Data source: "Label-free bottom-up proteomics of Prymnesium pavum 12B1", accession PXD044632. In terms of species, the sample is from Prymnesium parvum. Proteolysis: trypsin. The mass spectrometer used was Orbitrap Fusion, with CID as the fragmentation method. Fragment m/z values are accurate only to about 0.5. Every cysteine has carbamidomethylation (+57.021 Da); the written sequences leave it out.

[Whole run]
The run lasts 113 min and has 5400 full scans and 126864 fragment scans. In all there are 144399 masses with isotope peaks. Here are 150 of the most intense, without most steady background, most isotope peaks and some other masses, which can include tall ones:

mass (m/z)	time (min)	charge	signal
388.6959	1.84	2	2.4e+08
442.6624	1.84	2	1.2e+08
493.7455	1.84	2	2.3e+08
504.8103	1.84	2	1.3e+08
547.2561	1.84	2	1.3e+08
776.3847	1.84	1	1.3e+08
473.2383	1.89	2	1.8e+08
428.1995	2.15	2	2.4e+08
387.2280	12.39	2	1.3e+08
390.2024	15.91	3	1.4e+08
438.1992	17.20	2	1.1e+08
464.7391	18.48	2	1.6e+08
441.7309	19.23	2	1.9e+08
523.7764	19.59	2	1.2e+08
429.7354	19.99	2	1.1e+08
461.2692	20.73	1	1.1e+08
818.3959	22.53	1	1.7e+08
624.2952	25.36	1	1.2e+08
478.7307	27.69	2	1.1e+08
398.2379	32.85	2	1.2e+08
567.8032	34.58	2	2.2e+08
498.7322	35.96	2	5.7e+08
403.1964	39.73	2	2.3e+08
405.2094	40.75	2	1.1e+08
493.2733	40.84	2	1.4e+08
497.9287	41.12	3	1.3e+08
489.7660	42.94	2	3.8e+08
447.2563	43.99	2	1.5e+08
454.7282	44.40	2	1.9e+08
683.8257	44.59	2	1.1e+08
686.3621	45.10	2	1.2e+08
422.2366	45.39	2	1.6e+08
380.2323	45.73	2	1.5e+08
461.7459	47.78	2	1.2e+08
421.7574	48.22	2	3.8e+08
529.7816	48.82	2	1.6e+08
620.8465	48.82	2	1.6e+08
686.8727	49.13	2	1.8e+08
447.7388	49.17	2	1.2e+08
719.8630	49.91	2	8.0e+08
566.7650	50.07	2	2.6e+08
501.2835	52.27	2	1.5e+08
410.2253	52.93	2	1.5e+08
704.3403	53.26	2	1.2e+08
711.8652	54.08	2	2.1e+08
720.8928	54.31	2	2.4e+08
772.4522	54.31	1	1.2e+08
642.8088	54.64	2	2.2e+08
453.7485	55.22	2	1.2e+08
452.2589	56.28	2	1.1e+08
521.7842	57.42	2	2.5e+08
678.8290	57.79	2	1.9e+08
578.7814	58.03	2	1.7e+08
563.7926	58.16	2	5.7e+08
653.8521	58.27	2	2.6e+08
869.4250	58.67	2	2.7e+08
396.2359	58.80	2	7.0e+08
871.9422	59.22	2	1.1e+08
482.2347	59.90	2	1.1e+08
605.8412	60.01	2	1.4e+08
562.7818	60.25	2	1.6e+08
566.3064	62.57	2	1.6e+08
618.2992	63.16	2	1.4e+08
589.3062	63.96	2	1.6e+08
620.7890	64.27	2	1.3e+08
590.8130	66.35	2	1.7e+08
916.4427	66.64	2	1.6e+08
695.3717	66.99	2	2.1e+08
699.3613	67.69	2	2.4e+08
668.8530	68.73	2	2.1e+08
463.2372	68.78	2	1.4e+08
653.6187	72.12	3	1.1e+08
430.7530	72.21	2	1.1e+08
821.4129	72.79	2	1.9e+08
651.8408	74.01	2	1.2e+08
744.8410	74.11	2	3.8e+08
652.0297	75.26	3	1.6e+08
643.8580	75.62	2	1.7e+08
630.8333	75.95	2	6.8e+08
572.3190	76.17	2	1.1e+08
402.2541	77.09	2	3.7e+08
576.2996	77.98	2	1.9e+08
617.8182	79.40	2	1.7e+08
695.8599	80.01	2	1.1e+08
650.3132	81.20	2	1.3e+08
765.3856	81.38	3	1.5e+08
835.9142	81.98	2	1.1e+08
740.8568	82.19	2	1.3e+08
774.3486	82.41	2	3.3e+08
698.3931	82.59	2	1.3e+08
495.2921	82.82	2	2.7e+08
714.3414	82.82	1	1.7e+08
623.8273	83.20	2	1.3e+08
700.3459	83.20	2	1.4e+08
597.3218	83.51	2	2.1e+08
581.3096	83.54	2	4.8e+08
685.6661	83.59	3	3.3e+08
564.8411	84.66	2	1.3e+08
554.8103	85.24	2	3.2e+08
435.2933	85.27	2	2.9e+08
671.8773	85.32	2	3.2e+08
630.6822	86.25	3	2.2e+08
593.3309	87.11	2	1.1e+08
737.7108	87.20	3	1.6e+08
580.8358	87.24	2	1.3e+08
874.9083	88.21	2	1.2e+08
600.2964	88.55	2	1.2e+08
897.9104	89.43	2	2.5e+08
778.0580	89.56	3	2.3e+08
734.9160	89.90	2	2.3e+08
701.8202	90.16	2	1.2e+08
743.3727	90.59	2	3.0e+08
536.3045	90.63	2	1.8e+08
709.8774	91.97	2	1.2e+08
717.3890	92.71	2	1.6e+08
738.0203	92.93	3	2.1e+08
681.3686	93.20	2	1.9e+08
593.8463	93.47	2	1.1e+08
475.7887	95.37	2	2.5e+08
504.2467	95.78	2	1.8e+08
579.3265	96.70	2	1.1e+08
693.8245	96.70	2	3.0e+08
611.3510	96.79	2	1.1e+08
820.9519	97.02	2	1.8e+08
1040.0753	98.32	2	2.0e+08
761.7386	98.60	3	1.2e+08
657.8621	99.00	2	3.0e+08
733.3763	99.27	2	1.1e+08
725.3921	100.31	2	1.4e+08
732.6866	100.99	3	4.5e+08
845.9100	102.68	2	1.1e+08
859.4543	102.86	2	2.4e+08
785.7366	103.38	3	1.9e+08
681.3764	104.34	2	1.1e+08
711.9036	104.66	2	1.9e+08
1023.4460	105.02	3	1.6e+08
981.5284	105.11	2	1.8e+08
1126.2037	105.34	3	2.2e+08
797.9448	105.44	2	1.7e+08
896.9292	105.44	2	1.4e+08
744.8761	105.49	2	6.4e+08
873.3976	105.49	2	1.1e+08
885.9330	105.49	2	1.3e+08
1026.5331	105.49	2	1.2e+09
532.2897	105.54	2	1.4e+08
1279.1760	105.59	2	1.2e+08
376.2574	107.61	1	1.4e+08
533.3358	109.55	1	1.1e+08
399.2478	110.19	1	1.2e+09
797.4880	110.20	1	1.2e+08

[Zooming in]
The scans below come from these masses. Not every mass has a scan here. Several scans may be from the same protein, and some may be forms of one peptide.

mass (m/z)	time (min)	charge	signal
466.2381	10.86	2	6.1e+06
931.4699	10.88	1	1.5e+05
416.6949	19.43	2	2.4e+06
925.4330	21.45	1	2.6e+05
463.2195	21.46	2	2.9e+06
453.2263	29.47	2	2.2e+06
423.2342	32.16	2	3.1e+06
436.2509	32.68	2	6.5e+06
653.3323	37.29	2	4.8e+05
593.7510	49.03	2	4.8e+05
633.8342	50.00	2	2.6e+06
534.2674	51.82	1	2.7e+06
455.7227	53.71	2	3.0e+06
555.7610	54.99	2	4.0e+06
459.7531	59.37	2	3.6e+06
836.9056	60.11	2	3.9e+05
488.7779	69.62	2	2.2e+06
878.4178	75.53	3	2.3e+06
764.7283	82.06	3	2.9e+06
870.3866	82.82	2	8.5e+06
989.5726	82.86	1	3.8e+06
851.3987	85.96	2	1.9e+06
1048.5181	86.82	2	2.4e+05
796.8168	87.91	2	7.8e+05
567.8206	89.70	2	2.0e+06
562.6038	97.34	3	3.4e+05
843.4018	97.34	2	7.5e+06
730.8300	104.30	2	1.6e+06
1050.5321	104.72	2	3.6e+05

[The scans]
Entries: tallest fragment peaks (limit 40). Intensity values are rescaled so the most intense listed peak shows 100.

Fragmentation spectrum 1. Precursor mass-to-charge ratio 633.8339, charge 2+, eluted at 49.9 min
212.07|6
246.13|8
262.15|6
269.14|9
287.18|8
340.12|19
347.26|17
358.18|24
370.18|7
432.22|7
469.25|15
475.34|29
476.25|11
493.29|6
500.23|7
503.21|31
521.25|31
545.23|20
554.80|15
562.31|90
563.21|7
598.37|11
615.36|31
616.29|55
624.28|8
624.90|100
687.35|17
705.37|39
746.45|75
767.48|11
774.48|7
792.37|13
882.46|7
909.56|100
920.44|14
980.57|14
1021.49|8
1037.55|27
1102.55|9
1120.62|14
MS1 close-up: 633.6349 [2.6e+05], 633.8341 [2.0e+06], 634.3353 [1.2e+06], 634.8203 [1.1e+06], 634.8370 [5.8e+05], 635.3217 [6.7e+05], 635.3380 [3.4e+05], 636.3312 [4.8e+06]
Fragment ions:
| m/z | ion |
|---|---|
| 909.56 | y8 |
| 624.90 | p-H2O^2+ |
| 562.31 | y5 |
| 746.45 | y7 |
| 616.29 | b7-H2O |
| 705.37 | b8 |
| 521.25 | b6 |
| 503.21 | b6-H2O |
| 475.34 | y4 |
| 1037.55 | y10 |
| 358.18 | b5 |
| 545.23 | y5-NH3 |
| 340.12 | b5-H2O |
| 347.26 | y3 |
| 687.35 | b8-H2O |
| 554.80 | y11^2+ |
| 920.44 | b10 |
| 980.57 | y9 |
| 1120.62 | b12 |
| 792.37 | b9 |
| 476.25 | y4 isotope |
| 598.37 | y12^2+ |
| 269.14 | b4-H2O |
| 1102.55 | b12-H2O |
| 1021.49 | b11 |
| 287.18 | b4 |
| 246.13 | y2 |
| 563.21 | y5 isotope |
| 774.48 | b9-H2O |
| 212.07 | b3-H2O |
| 493.29 | a6 |
Assignment: ASAGAYIASQTVK
Confidence: firm, 99%
Other contenders: none
From: Proteasome subunit beta (AB1Y20_021105, A0AB34JJ72)

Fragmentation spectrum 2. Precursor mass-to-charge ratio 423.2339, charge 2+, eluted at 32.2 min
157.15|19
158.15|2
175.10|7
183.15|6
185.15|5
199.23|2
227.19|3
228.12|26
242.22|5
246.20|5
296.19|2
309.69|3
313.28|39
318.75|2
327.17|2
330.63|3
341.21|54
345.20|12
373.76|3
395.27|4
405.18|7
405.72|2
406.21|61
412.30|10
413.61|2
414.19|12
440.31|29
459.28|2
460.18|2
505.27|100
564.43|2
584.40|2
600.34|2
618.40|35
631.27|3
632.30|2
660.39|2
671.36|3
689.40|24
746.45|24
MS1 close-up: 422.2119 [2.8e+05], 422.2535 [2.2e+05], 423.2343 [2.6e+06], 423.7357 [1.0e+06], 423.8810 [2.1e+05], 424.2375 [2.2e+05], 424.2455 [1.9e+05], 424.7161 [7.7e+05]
Fragment ions:
| m/z | ion |
|---|---|
| 505.27 | y4 |
| 406.21 | y3 |
| 341.21 | b4 |
| 313.28 | a4 |
| 618.40 | y5 |
| 440.31 | b5 |
| 228.12 | b3 |
| 746.45 | y7 |
| 689.40 | y6 |
| 157.15 | b2 |
| 345.20 | y6^2+ |
| 414.19 | p-H2O^2+ |
| 412.30 | a5 |
| 175.10 | y1 |
| 246.20 | y2 |
| 671.36 | b7 |
| 373.76 | y7^2+ |
| 309.69 | y5^2+ |
| 600.34 | b6 |
Assignment: VGALVCAR
Confidence: firm, 99%
Other contenders: none
From: Uncharacterized protein (AB1Y20_012749, A0AB34IIR4)

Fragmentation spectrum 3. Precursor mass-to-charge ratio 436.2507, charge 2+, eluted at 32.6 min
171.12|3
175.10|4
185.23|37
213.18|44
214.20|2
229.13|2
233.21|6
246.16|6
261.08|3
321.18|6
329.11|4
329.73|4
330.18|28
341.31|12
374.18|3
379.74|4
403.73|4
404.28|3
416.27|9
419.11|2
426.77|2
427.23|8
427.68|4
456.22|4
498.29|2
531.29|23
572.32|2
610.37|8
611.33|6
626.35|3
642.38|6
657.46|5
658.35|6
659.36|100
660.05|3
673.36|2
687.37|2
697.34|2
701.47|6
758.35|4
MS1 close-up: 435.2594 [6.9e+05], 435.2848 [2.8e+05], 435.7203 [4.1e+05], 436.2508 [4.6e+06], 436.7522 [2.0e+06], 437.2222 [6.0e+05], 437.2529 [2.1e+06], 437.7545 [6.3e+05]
Fragment ions:
| m/z | ion |
|---|---|
| 659.36 | y6 |
| 213.18 | b2 |
| 185.23 | a2 |
| 330.18 | y6^2+ |
| 531.29 | y5 |
| 341.31 | b3 |
| 416.27 | y4 |
| 427.23 | p-H2O^2+ |
| 246.16 | y2 |
| 642.38 | y6-NH3 |
| 456.22 | b4 |
| 175.10 | y1 |
| 379.74 | y7^2+ |
| 758.35 | y7 |
| 626.35 | b6 |
| 697.34 | b7 |
| 229.13 | y2-NH3 |
Assignment: LVQDGLAR
Confidence: firm, 99%
Other contenders: none
From: Uncharacterized protein (AB1Y20_012749, A0AB34IIR4)

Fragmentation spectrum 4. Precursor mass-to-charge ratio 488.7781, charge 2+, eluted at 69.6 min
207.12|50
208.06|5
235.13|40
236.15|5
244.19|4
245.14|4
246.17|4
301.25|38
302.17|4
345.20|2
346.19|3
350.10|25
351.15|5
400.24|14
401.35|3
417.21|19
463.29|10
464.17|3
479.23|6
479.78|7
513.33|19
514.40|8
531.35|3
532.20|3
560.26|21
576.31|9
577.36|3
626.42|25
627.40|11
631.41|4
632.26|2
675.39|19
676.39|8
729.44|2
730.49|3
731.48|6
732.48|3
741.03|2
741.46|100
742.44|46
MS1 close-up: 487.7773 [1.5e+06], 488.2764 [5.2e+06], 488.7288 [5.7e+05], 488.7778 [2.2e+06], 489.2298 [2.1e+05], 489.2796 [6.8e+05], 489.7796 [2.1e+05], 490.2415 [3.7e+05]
Fragment ions: -
Assignment: no reliable match

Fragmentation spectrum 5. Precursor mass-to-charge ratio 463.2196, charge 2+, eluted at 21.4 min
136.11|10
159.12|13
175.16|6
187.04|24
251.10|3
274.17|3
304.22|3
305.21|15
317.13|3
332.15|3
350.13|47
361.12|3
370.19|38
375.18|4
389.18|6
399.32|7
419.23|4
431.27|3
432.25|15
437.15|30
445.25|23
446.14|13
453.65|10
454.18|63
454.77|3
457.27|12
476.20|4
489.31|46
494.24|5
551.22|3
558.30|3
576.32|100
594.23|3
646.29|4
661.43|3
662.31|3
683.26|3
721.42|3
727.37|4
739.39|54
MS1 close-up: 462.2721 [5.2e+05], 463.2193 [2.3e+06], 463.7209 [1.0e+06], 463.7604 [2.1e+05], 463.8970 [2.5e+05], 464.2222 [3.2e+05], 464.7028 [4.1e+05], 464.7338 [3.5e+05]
Fragment ions:
| m/z | ion |
|---|---|
| 576.32 | y6 |
| 454.18 | p-H2O^2+ |
| 739.39 | y7 |
| 350.13 | b3 |
| 489.31 | y5 |
| 370.19 | y7^2+ |
| 437.15 | b4 |
| 187.04 | b2 |
| 432.25 | y4 |
| 159.12 | a2 |
| 136.11 | immonium Y |
| 175.16 | y1 |
| 494.24 | b5 |
| 476.20 | b5-H2O |
| 419.23 | b4-H2O |
| 375.18 | y3 |
| 332.15 | b3-H2O |
| 274.17 | y2 |
| 558.30 | y6-H2O |
| 721.42 | y7-H2O |
| 551.22 | b6 |
Assignment: DAYSGGTVR
Confidence: firm, 99%
Other contenders: none
From: Proteasome subunit beta (AB1Y20_021105, A0AB34JJ72)

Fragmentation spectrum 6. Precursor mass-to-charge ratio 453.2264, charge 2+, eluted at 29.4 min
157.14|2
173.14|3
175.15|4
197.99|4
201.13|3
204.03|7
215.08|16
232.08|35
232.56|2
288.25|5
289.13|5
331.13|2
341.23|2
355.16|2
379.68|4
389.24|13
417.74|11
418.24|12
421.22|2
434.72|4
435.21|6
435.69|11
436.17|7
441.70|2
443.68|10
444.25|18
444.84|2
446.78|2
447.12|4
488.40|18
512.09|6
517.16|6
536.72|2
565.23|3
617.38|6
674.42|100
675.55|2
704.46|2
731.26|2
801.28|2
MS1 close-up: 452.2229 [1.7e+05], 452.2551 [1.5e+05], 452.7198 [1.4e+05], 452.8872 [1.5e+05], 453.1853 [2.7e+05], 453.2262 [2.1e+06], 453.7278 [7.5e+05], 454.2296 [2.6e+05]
Fragment ions:
| m/z | ion |
|---|---|
| 674.42 | y6 |
| 232.08 | b2 |
| 488.40 | y4 |
| 444.25 | p-H2O^2+ |
| 215.08 | b2-NH3 |
| 389.24 | y3 |
| 418.24 | b4 |
| 417.74 | y7^2+ |
| 204.03 | a2 |
| 617.38 | y5 |
| 517.16 | b5 |
| 289.13 | b3 |
| 288.25 | y2 |
| 175.15 | y1 |
| 157.14 | y1-H2O |
| 731.26 | b7 |
| 675.55 | y6 isotope |
Assignment: ACGEVTLR
Confidence: firm, 99%
Other contenders: none
From: Glutathione transferase (AB1Y20_009897, A0AB34K1Q1)

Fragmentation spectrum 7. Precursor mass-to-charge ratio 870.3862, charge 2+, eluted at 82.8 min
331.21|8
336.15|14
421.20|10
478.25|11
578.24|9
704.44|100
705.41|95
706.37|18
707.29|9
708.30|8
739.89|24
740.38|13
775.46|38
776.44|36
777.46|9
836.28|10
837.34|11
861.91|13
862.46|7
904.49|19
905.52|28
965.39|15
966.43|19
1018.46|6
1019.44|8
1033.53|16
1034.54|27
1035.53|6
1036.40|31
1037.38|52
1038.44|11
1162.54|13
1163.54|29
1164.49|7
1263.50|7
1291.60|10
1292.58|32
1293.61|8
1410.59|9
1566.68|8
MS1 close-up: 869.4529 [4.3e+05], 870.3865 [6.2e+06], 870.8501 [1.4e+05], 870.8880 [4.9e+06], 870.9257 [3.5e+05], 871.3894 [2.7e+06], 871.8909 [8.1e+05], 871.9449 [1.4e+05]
Fragment ions:
| m/z | ion |
|---|---|
| 704.44 | y6 |
| 775.46 | y7 |
| 1036.40 | b9 |
| 904.49 | y8 |
| 1033.53 | y9 |
| 965.39 | b8 |
| 336.15 | b3 |
| 1162.54 | y10 |
| 478.25 | y4 |
| 836.28 | b7 |
| 1291.60 | y11 |
| 421.20 | a4 |
| 707.29 | b6 |
| 578.24 | b5 |
| 331.21 | y3 |
| 1018.46 | b9-H2O |
Assignment: YGDIEEEEAPEFGVR
Confidence: firm, 99%
Other contenders: none
From: Uncharacterized protein (AB1Y20_012749, A0AB34IIR4)

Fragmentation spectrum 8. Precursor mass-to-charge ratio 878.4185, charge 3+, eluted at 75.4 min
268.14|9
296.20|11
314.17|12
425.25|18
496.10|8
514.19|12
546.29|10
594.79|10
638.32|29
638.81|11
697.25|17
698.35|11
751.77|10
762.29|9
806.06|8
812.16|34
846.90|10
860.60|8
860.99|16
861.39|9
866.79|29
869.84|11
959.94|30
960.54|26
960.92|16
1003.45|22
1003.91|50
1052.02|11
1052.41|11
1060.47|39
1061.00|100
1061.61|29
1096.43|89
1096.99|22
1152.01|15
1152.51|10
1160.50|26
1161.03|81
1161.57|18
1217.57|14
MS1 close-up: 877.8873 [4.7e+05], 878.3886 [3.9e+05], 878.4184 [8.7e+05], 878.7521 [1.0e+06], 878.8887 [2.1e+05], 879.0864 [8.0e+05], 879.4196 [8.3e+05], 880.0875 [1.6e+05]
Fragment ions:
| m/z | ion |
|---|---|
| 1061.00 | y19^2+ |
| 1096.43 | y20^2+ |
| 1161.03 | y21^2+ |
| 1003.91 | y18^2+ |
| 812.16 | y22^3+ |
| 959.94 | y17^2+ |
| 638.32 | y11^2+ |
| 425.25 | b4-H2O |
| 697.25 | b7-H2O |
| 314.17 | b3 |
| 514.19 | b5 |
| 296.20 | b3-H2O |
| 751.77 | y13^2+ |
| 546.29 | y9^2+ |
| 594.79 | y10^2+ |
| 496.10 | b5-H2O or y8^2+ |
Assignment: EAIEANSGTCVLLSPTTNRPMDEK
Confidence: good, 90%
Other contenders: none
From: Large ribosomal subunit protein uL15/eL18 domain-containing protein (AB1Y20_007127, A0AB34J2S0)

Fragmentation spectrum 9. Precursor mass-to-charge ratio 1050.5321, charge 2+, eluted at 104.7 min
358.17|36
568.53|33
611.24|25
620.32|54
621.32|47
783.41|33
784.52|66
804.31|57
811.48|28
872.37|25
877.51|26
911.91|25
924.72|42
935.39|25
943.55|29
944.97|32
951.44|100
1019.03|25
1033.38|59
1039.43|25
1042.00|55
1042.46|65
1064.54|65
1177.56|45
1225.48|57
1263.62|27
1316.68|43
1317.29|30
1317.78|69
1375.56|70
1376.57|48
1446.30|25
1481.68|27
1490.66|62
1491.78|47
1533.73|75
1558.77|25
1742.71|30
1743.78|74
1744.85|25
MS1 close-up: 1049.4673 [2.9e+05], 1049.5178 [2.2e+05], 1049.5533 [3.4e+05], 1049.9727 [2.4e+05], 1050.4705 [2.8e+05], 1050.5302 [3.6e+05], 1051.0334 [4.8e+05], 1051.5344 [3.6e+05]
Fragment ions:
| m/z | ion |
|---|---|
| 1317.78 | b12 |
| 784.52 | b7 |
| 1042.46 | p-NH3^2+ |
| 620.32 | y5 |
| 1316.68 | y11 |
| 358.17 | y3 |
| 568.53 | b5 |
| 783.41 | y6 |
| 1742.71 | b15 |
| 935.39 | y16-H2O^2+ |
| 1039.43 | b10-NH3 |
Assignment: LVELLSEGTNNFYVYNPK
Confidence: good, 90%
Other contenders: none
From: Isochorismatase-like domain-containing protein (AB1Y20_019967, A0AB34JTU9)

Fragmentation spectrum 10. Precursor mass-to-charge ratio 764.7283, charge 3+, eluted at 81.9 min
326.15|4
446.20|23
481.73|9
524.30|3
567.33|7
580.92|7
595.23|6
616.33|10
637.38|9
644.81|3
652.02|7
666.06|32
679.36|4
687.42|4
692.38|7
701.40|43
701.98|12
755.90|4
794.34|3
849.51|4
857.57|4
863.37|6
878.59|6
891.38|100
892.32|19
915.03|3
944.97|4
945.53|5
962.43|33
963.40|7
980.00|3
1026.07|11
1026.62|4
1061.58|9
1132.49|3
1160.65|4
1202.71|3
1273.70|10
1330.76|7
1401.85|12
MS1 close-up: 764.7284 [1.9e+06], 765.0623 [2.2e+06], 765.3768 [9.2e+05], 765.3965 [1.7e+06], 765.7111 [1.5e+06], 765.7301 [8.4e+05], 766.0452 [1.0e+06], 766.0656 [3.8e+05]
Fragment ions:
| m/z | ion |
|---|---|
| 891.38 | y7 |
| 701.40 | b14^2+ |
| 962.43 | y8 |
| 666.06 | b13^2+ |
| 446.20 | y3-H2O or y7^2+ |
| 892.32 | y7 isotope |
| 1401.85 | b14 |
| 1026.07 | y19^2+ |
| 616.33 | b12^2+ |
| 481.73 | y8^2+ |
| 1061.58 | y9 |
| 580.92 | b11^2+ |
| 963.40 | y8 isotope |
| 692.38 | b14-H2O^2+ |
| 1330.76 | b13 |
| 567.33 | b5 |
| 878.59 | b8 |
| 595.23 | y4 |
| 863.37 | y16^2+ |
| 1160.65 | b11 |
| 849.51 | b17^2+ |
| 679.36 | y12^2+ |
| 794.34 | y6 |
| 1132.49 | y10 |
| 915.03 | b18^2+ |
| 980.00 | b19^2+ |
Assignment: LKPLDPTLGPQAVAPQAMECR
Confidence: firm, 99%
Other contenders: none
From: Uncharacterized protein (AB1Y20_012749, A0AB34IIR4)

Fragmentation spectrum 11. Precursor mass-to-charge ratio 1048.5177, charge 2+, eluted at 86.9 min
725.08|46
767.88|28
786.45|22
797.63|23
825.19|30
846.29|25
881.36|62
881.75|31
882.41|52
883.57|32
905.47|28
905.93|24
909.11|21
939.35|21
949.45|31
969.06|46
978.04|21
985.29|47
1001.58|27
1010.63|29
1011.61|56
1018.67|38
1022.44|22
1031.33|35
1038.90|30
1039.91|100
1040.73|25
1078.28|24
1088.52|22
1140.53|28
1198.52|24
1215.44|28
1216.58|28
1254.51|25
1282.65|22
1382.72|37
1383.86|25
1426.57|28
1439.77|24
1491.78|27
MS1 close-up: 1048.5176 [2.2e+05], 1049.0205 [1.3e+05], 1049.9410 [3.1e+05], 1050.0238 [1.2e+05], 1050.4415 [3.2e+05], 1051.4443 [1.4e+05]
Fragment ions:
| m/z | ion |
|---|---|
| 1039.91 | p-H2O^2+ |
| 881.36 | y9 |
| 825.19 | b8-H2O |
| 1010.63 | y10 |
| 1215.44 | b11 |
| 1198.52 | b11-NH3 |
Assignment: WTLQEGGAQDEPPTAGALVR
Confidence: tentative, 60%
Other contenders: none
From: peptidylprolyl isomerase (AB1Y20_005829, A0AB34J2R0), if the peptide is right

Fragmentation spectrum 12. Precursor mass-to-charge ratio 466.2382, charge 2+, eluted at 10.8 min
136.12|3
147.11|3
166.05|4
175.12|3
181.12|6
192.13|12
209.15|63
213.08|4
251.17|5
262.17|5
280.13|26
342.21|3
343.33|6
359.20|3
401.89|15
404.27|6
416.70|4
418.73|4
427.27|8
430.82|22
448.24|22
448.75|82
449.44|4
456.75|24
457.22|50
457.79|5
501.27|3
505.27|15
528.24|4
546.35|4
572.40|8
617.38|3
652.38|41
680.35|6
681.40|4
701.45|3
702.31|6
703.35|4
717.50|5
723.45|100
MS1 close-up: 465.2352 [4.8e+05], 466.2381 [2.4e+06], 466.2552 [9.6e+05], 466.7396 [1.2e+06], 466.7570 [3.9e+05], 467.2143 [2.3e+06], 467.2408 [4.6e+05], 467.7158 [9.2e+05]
Fragment ions:
| m/z | ion |
|---|---|
| 723.45 | y7 |
| 209.15 | b2 |
| 457.22 | p-H2O^2+ |
| 652.38 | y6 |
| 280.13 | b3 |
| 430.82 | y8^2+ |
| 505.27 | y5 |
| 192.13 | b2-NH3 |
| 427.27 | b4 |
| 404.27 | y4 |
| 181.12 | a2 |
| 262.17 | b3-H2O |
| 528.24 | b5 |
| 175.12 | y1 |
Assignment: AHAFTSAAR
Confidence: firm, 99%
Other contenders: none
From: Large ribosomal subunit protein uL15/eL18 domain-containing protein (AB1Y20_007127, A0AB34J2S0)

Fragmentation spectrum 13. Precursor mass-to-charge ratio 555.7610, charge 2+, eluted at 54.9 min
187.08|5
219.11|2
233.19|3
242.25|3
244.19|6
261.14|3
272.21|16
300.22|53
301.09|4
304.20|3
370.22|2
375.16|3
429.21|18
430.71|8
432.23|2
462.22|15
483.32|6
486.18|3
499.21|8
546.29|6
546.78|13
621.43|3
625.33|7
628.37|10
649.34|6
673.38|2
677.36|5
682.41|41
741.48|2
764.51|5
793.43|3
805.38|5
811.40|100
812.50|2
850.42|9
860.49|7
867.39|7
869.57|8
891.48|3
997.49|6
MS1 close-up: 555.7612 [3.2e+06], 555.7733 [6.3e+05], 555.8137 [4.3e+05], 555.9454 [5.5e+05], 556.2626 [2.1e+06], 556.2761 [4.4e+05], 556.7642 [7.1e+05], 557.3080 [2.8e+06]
Fragment ions:
| m/z | ion |
|---|---|
| 811.40 | y7 |
| 300.22 | b2 |
| 682.41 | y6 |
| 429.21 | b3 |
| 272.21 | a2 |
| 462.22 | y4 |
| 546.78 | p-H2O^2+ |
| 499.21 | y8^2+ |
| 625.33 | y5 |
| 649.34 | b5 |
| 997.49 | y8 |
| 486.18 | b4 |
| 375.16 | y3 |
| 304.20 | y2 |
| 793.43 | y7-H2O |
| 621.43 | a5 |
| 812.50 | y7 isotope |
Assignment: IWEGYSAER
Confidence: firm, 99%
Other contenders: none
From: Uncharacterized protein (AB1Y20_012749, A0AB34IIR4)

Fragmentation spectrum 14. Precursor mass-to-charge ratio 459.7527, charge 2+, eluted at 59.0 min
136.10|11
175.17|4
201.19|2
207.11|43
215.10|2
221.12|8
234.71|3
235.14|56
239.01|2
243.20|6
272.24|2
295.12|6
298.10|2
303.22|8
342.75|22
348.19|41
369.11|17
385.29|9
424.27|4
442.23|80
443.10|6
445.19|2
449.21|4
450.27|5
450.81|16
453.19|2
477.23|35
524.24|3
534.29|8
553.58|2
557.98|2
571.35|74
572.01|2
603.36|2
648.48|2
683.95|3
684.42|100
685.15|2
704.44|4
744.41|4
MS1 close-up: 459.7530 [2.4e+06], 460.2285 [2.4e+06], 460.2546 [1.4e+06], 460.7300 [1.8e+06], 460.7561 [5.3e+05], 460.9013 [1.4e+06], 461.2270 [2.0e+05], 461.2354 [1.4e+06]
Fragment ions:
| m/z | ion |
|---|---|
| 684.42 | y6 |
| 442.23 | y4 |
| 571.35 | y5 |
| 235.14 | b2 |
| 207.11 | a2 |
| 348.19 | b3 |
| 477.23 | b4 |
| 342.75 | y6^2+ |
| 450.81 | p-H2O^2+ |
| 136.10 | immonium Y |
| 385.29 | y3 |
| 534.29 | b5 |
| 443.10 | y4 isotope |
| 744.41 | b7 |
| 175.17 | y1 |
| 449.21 | a4 |
| 603.36 | a6 |
Assignment: AYLEGPLR
Confidence: firm, 99%
Other contenders: none
From: Glutathione transferase (AB1Y20_009897, A0AB34K1Q1)

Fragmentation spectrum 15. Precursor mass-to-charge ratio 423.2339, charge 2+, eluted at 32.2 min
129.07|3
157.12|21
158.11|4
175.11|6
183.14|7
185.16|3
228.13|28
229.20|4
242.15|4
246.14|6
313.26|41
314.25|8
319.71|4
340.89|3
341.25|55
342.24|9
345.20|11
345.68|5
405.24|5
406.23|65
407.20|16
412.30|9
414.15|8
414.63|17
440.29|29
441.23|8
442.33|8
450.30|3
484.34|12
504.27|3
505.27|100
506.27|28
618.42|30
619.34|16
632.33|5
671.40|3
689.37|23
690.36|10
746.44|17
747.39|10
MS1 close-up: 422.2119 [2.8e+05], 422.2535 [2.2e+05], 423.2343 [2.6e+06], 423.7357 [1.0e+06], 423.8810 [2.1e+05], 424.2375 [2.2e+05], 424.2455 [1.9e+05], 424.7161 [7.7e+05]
The same precursor as scan 2 and at about the same time. The peaks in common include that scan's y1, y2, y3, y4, y5, y6, y6^2+ and y7.
Fragment ions:
| m/z | ion |
|---|---|
| 505.27 | y4 |
| 406.23 | y3 |
| 341.25 | b4 |
| 313.26 | a4 |
| 618.42 | y5 |
| 440.29 | b5 |
| 228.13 | b3 |
| 506.27 | y4 isotope |
| 689.37 | y6 |
| 157.12 | b2 |
| 746.44 | y7 |
| 619.34 | y5 isotope |
| 407.20 | y3 isotope |
| 345.20 | y6^2+ |
| 747.39 | y7 isotope |
| 690.36 | y6 isotope |
| 412.30 | a5 |
| 414.15 | p-H2O^2+ |
| 441.23 | b5 isotope |
| 175.11 | y1 |
| 246.14 | y2 |
| 129.07 | a2 |
| 671.40 | b7 |
Assignment: VGALVCAR
Confidence: firm, 99%
Other contenders: none
From: Uncharacterized protein (AB1Y20_012749, A0AB34IIR4)

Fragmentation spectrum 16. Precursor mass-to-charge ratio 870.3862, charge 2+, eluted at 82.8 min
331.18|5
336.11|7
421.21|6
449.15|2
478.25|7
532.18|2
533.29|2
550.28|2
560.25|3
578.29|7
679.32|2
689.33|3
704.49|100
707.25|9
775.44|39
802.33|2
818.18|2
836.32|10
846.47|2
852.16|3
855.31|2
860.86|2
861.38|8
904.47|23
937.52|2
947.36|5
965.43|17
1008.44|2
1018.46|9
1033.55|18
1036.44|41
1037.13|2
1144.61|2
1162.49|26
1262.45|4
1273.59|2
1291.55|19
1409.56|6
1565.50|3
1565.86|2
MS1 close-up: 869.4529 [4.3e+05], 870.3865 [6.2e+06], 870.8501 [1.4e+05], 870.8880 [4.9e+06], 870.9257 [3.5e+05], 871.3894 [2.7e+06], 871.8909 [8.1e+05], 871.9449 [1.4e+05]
Same precursor as scan 7 and at about the same time. Recurring here: scan 7's y3, y4, y6, y7, y8, y9, y10 and y11.
Fragment ions:
| m/z | ion |
|---|---|
| 704.49 | y6 |
| 1036.44 | b9 |
| 775.44 | y7 |
| 1162.49 | y10 |
| 904.47 | y8 |
| 1291.55 | y11 |
| 1033.55 | y9 |
| 965.43 | b8 |
| 836.32 | b7 |
| 1018.46 | b9-H2O |
| 707.25 | b6 |
| 861.38 | p-H2O^2+ |
| 478.25 | y4 |
| 336.11 | b3 |
| 578.29 | b5 |
| 421.21 | a4 |
| 1409.56 | b12 |
| 331.18 | y3 |
| 947.36 | b8-H2O |
| 1262.45 | b11 |
| 689.33 | b6-H2O |
| 560.25 | b5-H2O |
| 449.15 | b4 |
| 1273.59 | y11-H2O |
| 550.28 | a5 |
| 679.32 | a6 |
Assignment: YGDIEEEEAPEFGVR
Confidence: firm, 99%
Other contenders: none
From: Uncharacterized protein (AB1Y20_012749, A0AB34IIR4)

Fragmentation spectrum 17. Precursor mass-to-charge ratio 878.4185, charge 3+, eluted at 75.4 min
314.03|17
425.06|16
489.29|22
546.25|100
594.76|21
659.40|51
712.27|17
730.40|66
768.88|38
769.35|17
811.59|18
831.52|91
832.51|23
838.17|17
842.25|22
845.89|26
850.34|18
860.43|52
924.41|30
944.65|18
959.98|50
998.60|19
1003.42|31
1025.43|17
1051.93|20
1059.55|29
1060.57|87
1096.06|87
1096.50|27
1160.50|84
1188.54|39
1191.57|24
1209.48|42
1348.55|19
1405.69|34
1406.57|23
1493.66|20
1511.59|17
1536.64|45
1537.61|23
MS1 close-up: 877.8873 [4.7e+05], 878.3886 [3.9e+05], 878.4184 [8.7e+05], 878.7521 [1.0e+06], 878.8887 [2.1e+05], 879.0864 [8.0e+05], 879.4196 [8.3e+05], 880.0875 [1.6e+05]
Same precursor as scan 8 and at about the same time. The peaks in common include scan 8's b3, y9^2+, y10^2+, y17^2+, y18^2+, y19^2+ and y20^2+.
Fragment ions:
| m/z | ion |
|---|---|
| 546.25 | y9^2+ |
| 1060.57 | y19^2+ |
| 1096.06 | y20^2+ |
| 1160.50 | y21^2+ |
| 959.98 | y17^2+ |
| 1188.54 | y10 |
| 1003.42 | y18^2+ |
| 594.76 | y10^2+ |
| 314.03 | b3 |
| 425.06 | b4-H2O |
Assignment: EAIEANSGTCVLLSPTTNRPMDEK
Confidence: good, 90%
Other contenders: none
From: Large ribosomal subunit protein uL15/eL18 domain-containing protein (AB1Y20_007127, A0AB34J2S0)

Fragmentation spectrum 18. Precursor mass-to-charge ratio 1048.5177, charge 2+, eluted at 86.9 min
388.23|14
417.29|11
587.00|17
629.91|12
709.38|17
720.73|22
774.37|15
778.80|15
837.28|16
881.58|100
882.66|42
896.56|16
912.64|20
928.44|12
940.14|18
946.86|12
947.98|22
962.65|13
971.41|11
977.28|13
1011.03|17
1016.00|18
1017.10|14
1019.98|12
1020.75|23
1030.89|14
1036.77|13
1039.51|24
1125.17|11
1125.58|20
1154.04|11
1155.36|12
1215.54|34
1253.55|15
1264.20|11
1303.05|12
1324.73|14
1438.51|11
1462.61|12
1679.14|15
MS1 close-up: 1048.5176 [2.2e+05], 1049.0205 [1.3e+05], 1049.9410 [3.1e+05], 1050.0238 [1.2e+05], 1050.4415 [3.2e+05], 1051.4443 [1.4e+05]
Fragment ions:
| m/z | ion |
|---|---|
| 881.58 | y9 |
| 882.66 | y9 isotope |
| 1215.54 | b11 |
| 1039.51 | p-H2O^2+ |
| 1125.58 | y11 |
| 1253.55 | y12 |
| 1324.73 | y13 |
| 971.41 | b9 |
Assignment: WTLQEGGAQDEPPTAGALVR
Confidence: good, 90%
Other contenders: none
From: peptidylprolyl isomerase (AB1Y20_005829, A0AB34J2R0)

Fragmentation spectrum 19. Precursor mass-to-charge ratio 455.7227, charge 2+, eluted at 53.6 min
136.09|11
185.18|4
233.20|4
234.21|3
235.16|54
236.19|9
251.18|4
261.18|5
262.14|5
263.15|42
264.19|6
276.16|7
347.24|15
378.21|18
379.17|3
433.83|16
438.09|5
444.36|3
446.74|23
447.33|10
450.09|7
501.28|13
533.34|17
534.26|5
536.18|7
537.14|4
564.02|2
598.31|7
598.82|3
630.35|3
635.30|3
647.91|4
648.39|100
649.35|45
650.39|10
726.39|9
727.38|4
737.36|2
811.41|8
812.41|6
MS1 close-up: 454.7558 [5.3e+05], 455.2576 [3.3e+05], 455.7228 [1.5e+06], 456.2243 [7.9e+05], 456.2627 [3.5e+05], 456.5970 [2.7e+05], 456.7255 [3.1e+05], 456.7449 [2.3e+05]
Fragment ions:
| m/z | ion |
|---|---|
| 648.39 | y5 |
| 235.16 | a2 |
| 649.35 | y5 isotope |
| 263.15 | b2 |
| 446.74 | p-H2O^2+ |
| 378.21 | b3 |
| 533.34 | y4 |
| 347.24 | y3 |
| 136.09 | immonium Y |
| 811.41 | y6 |
| 276.16 | y2 |
| 534.26 | y4 isotope |
| 635.30 | b5 |
| 379.17 | b3 isotope |
| 630.35 | y5-H2O |
Assignment: VYDWATR
Confidence: firm, 99%
Other contenders: none
From: Large ribosomal subunit protein uL15/eL18 domain-containing protein (AB1Y20_007127, A0AB34J2S0)

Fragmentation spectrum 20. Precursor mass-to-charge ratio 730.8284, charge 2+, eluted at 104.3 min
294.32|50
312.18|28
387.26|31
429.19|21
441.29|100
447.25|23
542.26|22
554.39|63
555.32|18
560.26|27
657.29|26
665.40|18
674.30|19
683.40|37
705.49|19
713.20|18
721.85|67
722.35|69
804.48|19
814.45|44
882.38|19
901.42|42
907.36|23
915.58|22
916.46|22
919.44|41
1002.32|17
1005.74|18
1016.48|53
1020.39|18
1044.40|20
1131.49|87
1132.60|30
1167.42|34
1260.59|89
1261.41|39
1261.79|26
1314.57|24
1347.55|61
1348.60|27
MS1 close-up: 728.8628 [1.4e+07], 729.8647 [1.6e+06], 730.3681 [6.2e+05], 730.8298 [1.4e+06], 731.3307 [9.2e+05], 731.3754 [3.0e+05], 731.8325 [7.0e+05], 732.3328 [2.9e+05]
Fragment ions:
| m/z | ion |
|---|---|
| 441.29 | y3 |
| 1260.59 | y10 |
| 1131.49 | y9 |
| 721.85 | p-H2O^2+ |
| 554.39 | y4 |
| 1347.55 | y11 |
| 1016.48 | y8 |
| 294.32 | y2 |
| 814.45 | y6 |
| 901.42 | y7 |
| 1261.41 | y10 isotope |
| 683.40 | y5 |
| 1167.42 | b10 |
| 1132.60 | y9 isotope |
| 312.18 | b3-H2O |
| 1348.60 | y11 isotope |
| 560.26 | b5 |
| 1314.57 | b11 |
| 907.36 | b8 |
| 542.26 | b5-H2O |
| 674.30 | y11^2+ |
| 665.40 | y5-H2O or y11-H2O^2+ |
| 1020.39 | b9 |
| 555.32 | y4 isotope |
Assignment: ISEDDSMELFFK
Confidence: firm, 99%
Other contenders: none
From: Proteasome subunit beta (AB1Y20_021105, A0AB34JJ72)

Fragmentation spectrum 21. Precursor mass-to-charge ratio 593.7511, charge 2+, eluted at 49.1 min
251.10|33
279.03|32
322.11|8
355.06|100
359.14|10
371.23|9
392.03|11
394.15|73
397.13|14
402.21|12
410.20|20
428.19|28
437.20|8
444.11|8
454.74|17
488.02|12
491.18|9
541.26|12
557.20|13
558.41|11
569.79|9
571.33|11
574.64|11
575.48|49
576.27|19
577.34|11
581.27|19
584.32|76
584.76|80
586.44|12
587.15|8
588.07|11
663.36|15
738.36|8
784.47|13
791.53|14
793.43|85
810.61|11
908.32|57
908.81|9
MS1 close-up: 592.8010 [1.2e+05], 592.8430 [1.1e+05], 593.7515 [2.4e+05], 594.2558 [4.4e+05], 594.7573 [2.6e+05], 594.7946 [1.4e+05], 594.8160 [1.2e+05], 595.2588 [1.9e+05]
Fragment ions:
| m/z | ion |
|---|---|
| 793.43 | y7 |
| 584.76 | p-H2O^2+ |
| 394.15 | b3 |
| 908.32 | y8 |
| 251.10 | a2 |
| 279.03 | b2 |
| 581.27 | y5 |
| 454.74 | y8^2+ |
| 663.36 | b6 |
| 397.13 | y7^2+ |
| 588.07 | b5-H2O |
| 491.18 | b4 |
| 437.20 | y3 |
Assignment: DYDPDGSYVR
Confidence: firm, 99%
Other contenders: none
From: Cryptochrome DASH (AB1Y20_000390, A0AB34K4K4)

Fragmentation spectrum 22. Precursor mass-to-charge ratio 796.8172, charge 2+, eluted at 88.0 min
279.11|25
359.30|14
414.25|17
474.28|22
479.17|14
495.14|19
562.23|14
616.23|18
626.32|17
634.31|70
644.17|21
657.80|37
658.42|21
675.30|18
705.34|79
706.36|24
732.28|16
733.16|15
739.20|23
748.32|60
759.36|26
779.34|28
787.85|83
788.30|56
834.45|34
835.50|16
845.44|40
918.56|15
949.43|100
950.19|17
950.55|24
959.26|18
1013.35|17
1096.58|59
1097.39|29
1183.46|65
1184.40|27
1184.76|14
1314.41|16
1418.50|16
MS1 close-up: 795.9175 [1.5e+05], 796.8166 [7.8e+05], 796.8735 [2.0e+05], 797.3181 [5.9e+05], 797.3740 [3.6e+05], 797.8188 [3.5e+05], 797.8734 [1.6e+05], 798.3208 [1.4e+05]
Fragment ions:
| m/z | ion |
|---|---|
| 949.43 | y8 |
| 787.85 | p-H2O^2+ |
| 705.34 | y6 |
| 634.31 | y5 |
| 1183.46 | y10 |
| 1096.58 | y9 |
| 657.80 | y11^2+ |
| 834.45 | y7 |
| 1097.39 | y9 isotope |
| 1184.40 | y10 isotope |
| 759.36 | b6 |
| 279.11 | b2 |
| 706.36 | y6 isotope |
| 474.28 | y4 |
| 644.17 | b5 |
| 959.26 | b8 |
| 616.23 | a5 or y5-H2O |
| 626.32 | b5-H2O |
| 835.50 | y7 isotope |
| 1314.41 | y11 |
| 1418.50 | b12 |
| 359.30 | y3 |
| 479.17 | b4-H2O |
Assignment: YDMSFDEACDLAR
Confidence: firm, 99%
Other contenders: none
From: Proteasome subunit beta (AB1Y20_021105, A0AB34JJ72)

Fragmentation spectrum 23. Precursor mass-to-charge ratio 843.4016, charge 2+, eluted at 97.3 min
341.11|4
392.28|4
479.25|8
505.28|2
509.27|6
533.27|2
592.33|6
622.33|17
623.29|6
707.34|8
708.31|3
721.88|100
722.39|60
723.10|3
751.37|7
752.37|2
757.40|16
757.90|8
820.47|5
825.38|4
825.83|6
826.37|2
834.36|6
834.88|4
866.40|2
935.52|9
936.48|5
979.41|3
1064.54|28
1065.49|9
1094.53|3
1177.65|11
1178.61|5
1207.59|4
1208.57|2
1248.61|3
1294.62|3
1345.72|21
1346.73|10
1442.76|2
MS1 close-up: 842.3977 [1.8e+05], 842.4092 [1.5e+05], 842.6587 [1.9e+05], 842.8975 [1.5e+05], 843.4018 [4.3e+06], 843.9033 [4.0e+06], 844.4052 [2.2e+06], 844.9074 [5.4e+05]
Fragment ions:
| m/z | ion |
|---|---|
| 721.88 | y13^2+ |
| 1064.54 | y9 |
| 1345.72 | y12 |
| 622.33 | b7 |
| 757.40 | y14^2+ |
| 1177.65 | y10 |
| 1346.73 | y12 isotope |
| 1065.49 | y9 isotope |
| 935.52 | y8 |
| 707.34 | y6 |
| 479.25 | y4 |
| 751.37 | b8 |
| 623.29 | b7 isotope |
| 592.33 | y5 |
| 509.27 | b6 |
| 834.36 | p-H2O^2+ |
| 1178.61 | y10 isotope |
| 820.47 | y7 |
| 936.48 | y8 isotope |
| 1207.59 | b12 |
| 392.28 | y3 |
| 341.11 | b4 |
| 979.41 | b10 |
| 1094.53 | b11 |
| 1248.61 | y11 |
| 1294.62 | b13 |
| 708.31 | y6 isotope |
| 866.40 | b9 |
| 1208.57 | b12 isotope |
| 752.37 | b8 isotope |
| 1442.76 | y13 |
Assignment: GDAPPALEDLDLSNMK
Confidence: firm, 99%
Other contenders: none
From: Large ribosomal subunit protein uL15/eL18 domain-containing protein (AB1Y20_007127, A0AB34J2S0)

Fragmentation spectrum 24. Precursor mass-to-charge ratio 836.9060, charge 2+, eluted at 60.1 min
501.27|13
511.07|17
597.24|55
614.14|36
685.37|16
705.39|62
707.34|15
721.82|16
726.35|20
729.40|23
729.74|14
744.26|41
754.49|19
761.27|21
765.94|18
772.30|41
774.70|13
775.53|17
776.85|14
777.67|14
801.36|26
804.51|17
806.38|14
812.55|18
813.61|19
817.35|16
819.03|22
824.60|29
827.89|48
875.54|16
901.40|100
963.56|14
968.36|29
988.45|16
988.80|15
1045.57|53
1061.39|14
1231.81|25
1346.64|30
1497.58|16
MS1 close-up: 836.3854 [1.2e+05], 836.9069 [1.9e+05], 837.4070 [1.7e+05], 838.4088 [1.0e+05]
Fragment ions:
| m/z | ion |
|---|---|
| 901.40 | y9 |
| 705.39 | y7 |
| 1045.57 | y11 |
| 827.89 | p-H2O^2+ |
| 772.30 | b9 |
| 1346.64 | y14 |
| 968.36 | b11 |
| 801.36 | y17^2+ |
| 1231.81 | y13 |
| 754.49 | b9-H2O |
| 765.94 | y16^2+ |
| 804.51 | y8 |
| 685.37 | b8 |
| 988.45 | y10 |
Assignment: AALADGEGSPVTSDGGIR
Confidence: firm, 99%
Other contenders: none
From: peptidylprolyl isomerase (AB1Y20_005829, A0AB34J2R0)

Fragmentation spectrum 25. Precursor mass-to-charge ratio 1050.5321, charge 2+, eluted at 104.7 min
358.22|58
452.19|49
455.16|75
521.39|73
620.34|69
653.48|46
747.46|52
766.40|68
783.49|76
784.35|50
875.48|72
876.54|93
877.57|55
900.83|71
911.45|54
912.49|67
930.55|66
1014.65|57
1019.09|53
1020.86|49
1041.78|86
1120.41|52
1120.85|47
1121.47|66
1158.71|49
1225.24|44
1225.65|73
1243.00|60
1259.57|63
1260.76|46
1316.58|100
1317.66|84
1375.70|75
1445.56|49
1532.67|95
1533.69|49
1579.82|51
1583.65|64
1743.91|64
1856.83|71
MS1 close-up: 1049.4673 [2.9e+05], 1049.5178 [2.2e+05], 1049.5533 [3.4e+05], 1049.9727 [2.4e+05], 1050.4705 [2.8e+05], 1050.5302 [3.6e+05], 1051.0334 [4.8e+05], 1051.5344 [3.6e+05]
The same precursor as scan 9 and at about the same time. Recurring here: scan 9's y3, y5, y6 and y11.
Fragment ions:
| m/z | ion |
|---|---|
| 1316.58 | y11 |
| 1532.67 | y13 |
| 1041.78 | p-H2O^2+ |
| 783.49 | y6 |
| 455.16 | b4 |
| 521.39 | y4 |
| 1856.83 | b16 |
| 620.34 | y5 |
| 766.40 | b7-H2O or y6-NH3 |
| 912.49 | y7-H2O |
| 930.55 | y7 |
| 1259.57 | y10 |
| 358.22 | y3 |
| 1579.82 | b14 |
| 1533.69 | y13 isotope |
| 1445.56 | y12 |
| 1158.71 | y9 |
| 1260.76 | y10 isotope |
Assignment: LVELLSEGTNNFYVYNPK
Confidence: firm, 99%
Other contenders: none
From: Isochorismatase-like domain-containing protein (AB1Y20_019967, A0AB34JTU9)

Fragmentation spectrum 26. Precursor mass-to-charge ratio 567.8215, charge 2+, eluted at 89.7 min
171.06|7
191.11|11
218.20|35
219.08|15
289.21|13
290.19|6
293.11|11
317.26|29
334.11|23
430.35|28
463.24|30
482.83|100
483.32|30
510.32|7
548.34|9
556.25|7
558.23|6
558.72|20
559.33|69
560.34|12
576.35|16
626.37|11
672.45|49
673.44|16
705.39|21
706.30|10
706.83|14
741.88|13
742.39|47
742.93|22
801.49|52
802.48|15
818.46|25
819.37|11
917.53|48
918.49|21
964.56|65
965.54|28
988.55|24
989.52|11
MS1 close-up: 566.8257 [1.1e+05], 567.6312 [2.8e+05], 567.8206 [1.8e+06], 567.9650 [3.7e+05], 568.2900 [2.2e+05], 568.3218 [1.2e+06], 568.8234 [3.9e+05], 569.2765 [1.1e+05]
Fragment ions:
| m/z | ion |
|---|---|
| 482.83 | y8^2+ |
| 559.33 | y5 |
| 964.56 | y8 |
| 801.49 | y7 |
| 672.45 | y6 |
| 917.53 | b8 |
| 218.20 | y2 |
| 463.24 | b4 |
| 317.26 | y3 |
| 430.35 | y4 |
| 965.54 | y8 isotope |
| 818.46 | b7 |
| 988.55 | b9 |
| 334.11 | b3 |
| 918.49 | b8 isotope |
| 705.39 | b6 |
| 558.72 | p-H2O^2+ |
| 576.35 | b5 |
| 673.44 | y6 isotope |
| 802.48 | y7 isotope |
| 560.34 | y5 isotope |
| 819.37 | b7 isotope |
| 989.52 | b9 isotope |
| 706.30 | b6 isotope |
| 548.34 | a5 |
| 171.06 | b2 |
| 558.23 | b5-H2O |
Assignment: GLYELELVAK
Confidence: firm, 99%
Other contenders: none
From: Uncharacterized protein (AB1Y20_012749, A0AB34IIR4)

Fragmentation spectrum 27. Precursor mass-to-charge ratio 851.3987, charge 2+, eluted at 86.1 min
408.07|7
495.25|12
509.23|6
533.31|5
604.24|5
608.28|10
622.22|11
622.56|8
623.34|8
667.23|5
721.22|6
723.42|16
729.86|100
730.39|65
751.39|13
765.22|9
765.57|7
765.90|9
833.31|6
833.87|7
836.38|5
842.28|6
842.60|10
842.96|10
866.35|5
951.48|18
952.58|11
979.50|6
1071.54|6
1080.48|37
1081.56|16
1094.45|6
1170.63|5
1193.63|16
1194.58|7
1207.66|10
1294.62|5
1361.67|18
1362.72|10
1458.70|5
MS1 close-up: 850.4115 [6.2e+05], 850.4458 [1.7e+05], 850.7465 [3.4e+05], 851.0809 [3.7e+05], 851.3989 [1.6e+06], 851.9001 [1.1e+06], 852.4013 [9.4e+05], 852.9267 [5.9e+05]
Against scan 23, this peptide measures about 15.99 Da heavier. Recurring here: scan 23's b6, b7, b8, b9, b10, b11, b12 and b13. Shifted by that mass: that scan's y3 to 408.07, y4 to 495.25, y5 to 608.28, y6 to 723.42, y7 to 836.38.
Fragment ions:
| m/z | ion |
|---|---|
| 729.86 | y13^2+ |
| 1080.48 | y9 |
| 951.48 | y8 |
| 1361.67 | y12 |
| 1193.63 | y10 |
| 723.42 | y6 |
| 1081.56 | y9 isotope |
| 751.39 | b8 |
| 495.25 | y4 |
| 622.22 | b7 |
| 952.58 | y8 isotope |
| 1362.72 | y12 isotope |
| 842.60 | p-H2O^2+ |
| 1207.66 | b12 |
| 608.28 | y5 |
| 765.22 | y14^2+ |
| 408.07 | y3 |
| 1194.58 | y10 isotope |
| 979.50 | b10 |
| 509.23 | b6 |
| 1094.45 | b11 |
| 1458.70 | y13 |
| 604.24 | b7-H2O |
| 836.38 | y7 |
| 866.35 | b9 |
| 1294.62 | b13 |
Assignment: GDAPPALEDLDLSNM[Oxidation]K
Confidence: firm, 99%
Other contenders: none
From: Large ribosomal subunit protein uL15/eL18 domain-containing protein (AB1Y20_007127, A0AB34J2S0)

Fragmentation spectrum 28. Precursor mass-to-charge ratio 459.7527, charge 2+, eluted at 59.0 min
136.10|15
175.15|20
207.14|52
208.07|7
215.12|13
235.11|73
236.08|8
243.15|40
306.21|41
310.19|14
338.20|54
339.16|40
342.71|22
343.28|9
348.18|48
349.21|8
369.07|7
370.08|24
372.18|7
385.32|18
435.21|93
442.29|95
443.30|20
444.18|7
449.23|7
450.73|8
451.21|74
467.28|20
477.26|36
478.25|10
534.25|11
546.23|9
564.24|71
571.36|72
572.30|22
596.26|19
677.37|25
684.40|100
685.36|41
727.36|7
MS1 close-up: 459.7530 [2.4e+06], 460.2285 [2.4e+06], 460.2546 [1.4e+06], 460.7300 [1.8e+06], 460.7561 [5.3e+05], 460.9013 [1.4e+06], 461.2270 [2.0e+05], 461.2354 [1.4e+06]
Same precursor as scan 14 and at about the same time. Shared peaks include that scan's b4, b5, y1, y3, y4, y5, y6 and y6^2+.
Fragment ions:
| m/z | ion |
|---|---|
| 684.40 | y6 |
| 442.29 | y4 |
| 235.11 | b2 |
| 571.36 | y5 |
| 207.14 | a2 |
| 348.18 | b3 |
| 685.36 | y6 isotope |
| 477.26 | b4 |
| 342.71 | y6^2+ |
| 572.30 | y5 isotope |
| 175.15 | y1 |
| 443.30 | y4 isotope |
| 385.32 | y3 |
| 136.10 | immonium Y |
| 534.25 | b5 |
| 478.25 | b4 isotope |
| 450.73 | p-H2O^2+ |
| 449.23 | a4 |
| 727.36 | b7-NH3 |
Assignment: AYLEGPLR
Confidence: firm, 99%
Other contenders: none
From: Glutathione transferase (AB1Y20_009897, A0AB34K1Q1)

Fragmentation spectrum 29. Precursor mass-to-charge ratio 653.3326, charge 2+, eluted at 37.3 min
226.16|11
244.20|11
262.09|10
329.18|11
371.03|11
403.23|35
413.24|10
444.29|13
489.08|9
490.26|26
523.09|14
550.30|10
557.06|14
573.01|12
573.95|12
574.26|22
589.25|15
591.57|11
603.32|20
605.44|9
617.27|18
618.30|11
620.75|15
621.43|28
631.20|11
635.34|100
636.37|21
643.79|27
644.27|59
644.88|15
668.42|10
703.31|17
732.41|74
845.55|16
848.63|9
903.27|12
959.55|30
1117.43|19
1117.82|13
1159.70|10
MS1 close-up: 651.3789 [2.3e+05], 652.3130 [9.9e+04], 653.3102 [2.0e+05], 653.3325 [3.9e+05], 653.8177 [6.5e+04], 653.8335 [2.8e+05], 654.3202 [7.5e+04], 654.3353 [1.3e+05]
Fragment ions:
| m/z | ion |
|---|---|
| 732.41 | y7 |
| 644.27 | p-H2O^2+ |
| 403.23 | y4 |
| 959.55 | y9 |
| 490.26 | y5 |
| 574.26 | b6 |
| 603.32 | y6 |
| 1117.43 | y11 |
| 703.31 | b7 |
| 845.55 | y8 |
| 444.29 | b5-NH3 |
| 329.18 | b4-H2O or y3-NH3 |
| 1159.70 | b12 |
Assignment: TSSANIELSGAQK
Confidence: firm, 99%
Other contenders: none
From: Immune mapped protein 2 N-terminal domain-containing protein (AB1Y20_010542, A0AB34JUJ7)

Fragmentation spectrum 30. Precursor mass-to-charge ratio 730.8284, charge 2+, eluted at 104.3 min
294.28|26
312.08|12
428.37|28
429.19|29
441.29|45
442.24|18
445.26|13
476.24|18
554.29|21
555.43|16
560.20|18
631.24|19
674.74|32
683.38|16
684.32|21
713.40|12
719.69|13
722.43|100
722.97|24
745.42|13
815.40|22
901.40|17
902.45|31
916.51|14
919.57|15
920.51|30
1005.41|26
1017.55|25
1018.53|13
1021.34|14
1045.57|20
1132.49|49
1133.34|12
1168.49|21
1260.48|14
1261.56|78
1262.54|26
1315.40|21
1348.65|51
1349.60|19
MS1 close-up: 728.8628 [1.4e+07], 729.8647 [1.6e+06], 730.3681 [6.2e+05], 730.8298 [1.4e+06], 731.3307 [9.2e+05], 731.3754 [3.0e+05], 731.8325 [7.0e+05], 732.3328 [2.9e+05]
Same precursor as scan 20 and at about the same time. Recurring here: that scan's b5, y2, y3, y4, y5, y7, y10 and y11^2+.
Fragment ions:
| m/z | ion |
|---|---|
| 441.29 | y3 |
| 674.74 | y11^2+ |
| 294.28 | y2 |
| 554.29 | y4 |
| 442.24 | y3 isotope |
| 560.20 | b5 |
| 901.40 | y7 |
| 683.38 | y5 |
| 1260.48 | y10 |
| 445.26 | b4 |
| 312.08 | b3-H2O |
Assignment: ISEDDSMELFFK
Confidence: firm, 99%
Other contenders: none
From: Proteasome subunit beta (AB1Y20_021105, A0AB34JJ72)

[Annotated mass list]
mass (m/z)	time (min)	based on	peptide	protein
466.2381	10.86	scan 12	AHAFTSAAR	Large ribosomal subunit protein uL15/eL18 domain-containing protein (A0AB34J2S0)
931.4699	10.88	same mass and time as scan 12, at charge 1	AHAFTSAAR	Large ribosomal subunit protein uL15/eL18 domain-containing protein (A0AB34J2S0)
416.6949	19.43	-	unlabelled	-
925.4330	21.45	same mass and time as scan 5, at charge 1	DAYSGGTVR	Proteasome subunit beta (A0AB34JJ72)
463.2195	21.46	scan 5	DAYSGGTVR	Proteasome subunit beta (A0AB34JJ72)
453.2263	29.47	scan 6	ACGEVTLR	Glutathione transferase (A0AB34K1Q1)
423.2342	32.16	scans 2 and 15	VGALVCAR	Uncharacterized protein (A0AB34IIR4)
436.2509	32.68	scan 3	LVQDGLAR	Uncharacterized protein (A0AB34IIR4)
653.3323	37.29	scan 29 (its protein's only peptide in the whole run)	TSSANIELSGAQK	Immune mapped protein 2 N-terminal domain-containing protein (A0AB34JUJ7) (rests on one peptide)
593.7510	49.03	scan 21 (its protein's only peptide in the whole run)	DYDPDGSYVR	Cryptochrome DASH (A0AB34K4K4) (rests on one peptide)
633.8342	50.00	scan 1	ASAGAYIASQTVK	Proteasome subunit beta (A0AB34JJ72)
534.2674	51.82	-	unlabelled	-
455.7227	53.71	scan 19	VYDWATR	Large ribosomal subunit protein uL15/eL18 domain-containing protein (A0AB34J2S0)
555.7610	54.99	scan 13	IWEGYSAER	Uncharacterized protein (A0AB34IIR4)
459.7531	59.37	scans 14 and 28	AYLEGPLR	Glutathione transferase (A0AB34K1Q1)
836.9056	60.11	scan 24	AALADGEGSPVTSDGGIR	peptidylprolyl isomerase (A0AB34J2R0)
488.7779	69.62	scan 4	unlabelled	-
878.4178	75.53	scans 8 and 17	EAIEANSGTCVLLSPTTNRPMDEK	Large ribosomal subunit protein uL15/eL18 domain-containing protein (A0AB34J2S0)
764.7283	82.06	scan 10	LKPLDPTLGPQAVAPQAMECR	Uncharacterized protein (A0AB34IIR4)
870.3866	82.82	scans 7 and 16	YGDIEEEEAPEFGVR	Uncharacterized protein (A0AB34IIR4)
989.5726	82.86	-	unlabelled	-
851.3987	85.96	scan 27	GDAPPALEDLDLSNM[Oxidation]K	Large ribosomal subunit protein uL15/eL18 domain-containing protein (A0AB34J2S0)
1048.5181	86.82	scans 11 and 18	WTLQEGGAQDEPPTAGALVR	peptidylprolyl isomerase (A0AB34J2R0)
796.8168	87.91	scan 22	YDMSFDEACDLAR	Proteasome subunit beta (A0AB34JJ72)
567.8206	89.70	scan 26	GLYELELVAK	Uncharacterized protein (A0AB34IIR4)
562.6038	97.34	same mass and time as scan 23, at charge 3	GDAPPALEDLDLSNMK	Large ribosomal subunit protein uL15/eL18 domain-containing protein (A0AB34J2S0)
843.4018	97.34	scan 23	GDAPPALEDLDLSNMK	Large ribosomal subunit protein uL15/eL18 domain-containing protein (A0AB34J2S0)
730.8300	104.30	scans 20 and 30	ISEDDSMELFFK	Proteasome subunit beta (A0AB34JJ72)
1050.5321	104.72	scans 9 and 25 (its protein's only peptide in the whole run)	LVELLSEGTNNFYVYNPK	Isochorismatase-like domain-containing protein (A0AB34JTU9) (rests on one peptide)

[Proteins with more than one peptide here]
- Scans 1, 5, 20, 22 and 30: 4 peptides of Proteasome subunit beta (AB1Y20_021105, A0AB34JJ72). These scans cover residues 75-87, 200-212, 222-230 and 242-253 of its 264 residues.
- Scans 2, 3, 7, 10, 13, 15, 16 and 26: 6 peptides of Uncharacterized protein (AB1Y20_012749, A0AB34IIR4). These scans cover residues 610-618, 692-699, 737-757, 816-823, 838-847 and 856-870 of its 883 residues.
- Scans 6, 14 and 28: 2 peptides of Glutathione transferase (AB1Y20_009897, A0AB34K1Q1). These scans cover residues 22-29 and 234-241 of its 243 residues.
- Scans 8, 12, 17, 19, 23 and 27: 4 peptides of Large ribosomal subunit protein uL15/eL18 domain-containing protein (AB1Y20_007127, A0AB34J2S0). These scans cover residues 40-62 and 187-219 of its 228 residues.
- Scans 18 and 24: 2 peptides of peptidylprolyl isomerase (AB1Y20_005829, A0AB34J2R0). These scans cover residues 51-68 and 70-89 of its 302 residues. Scan 11 may belong here too.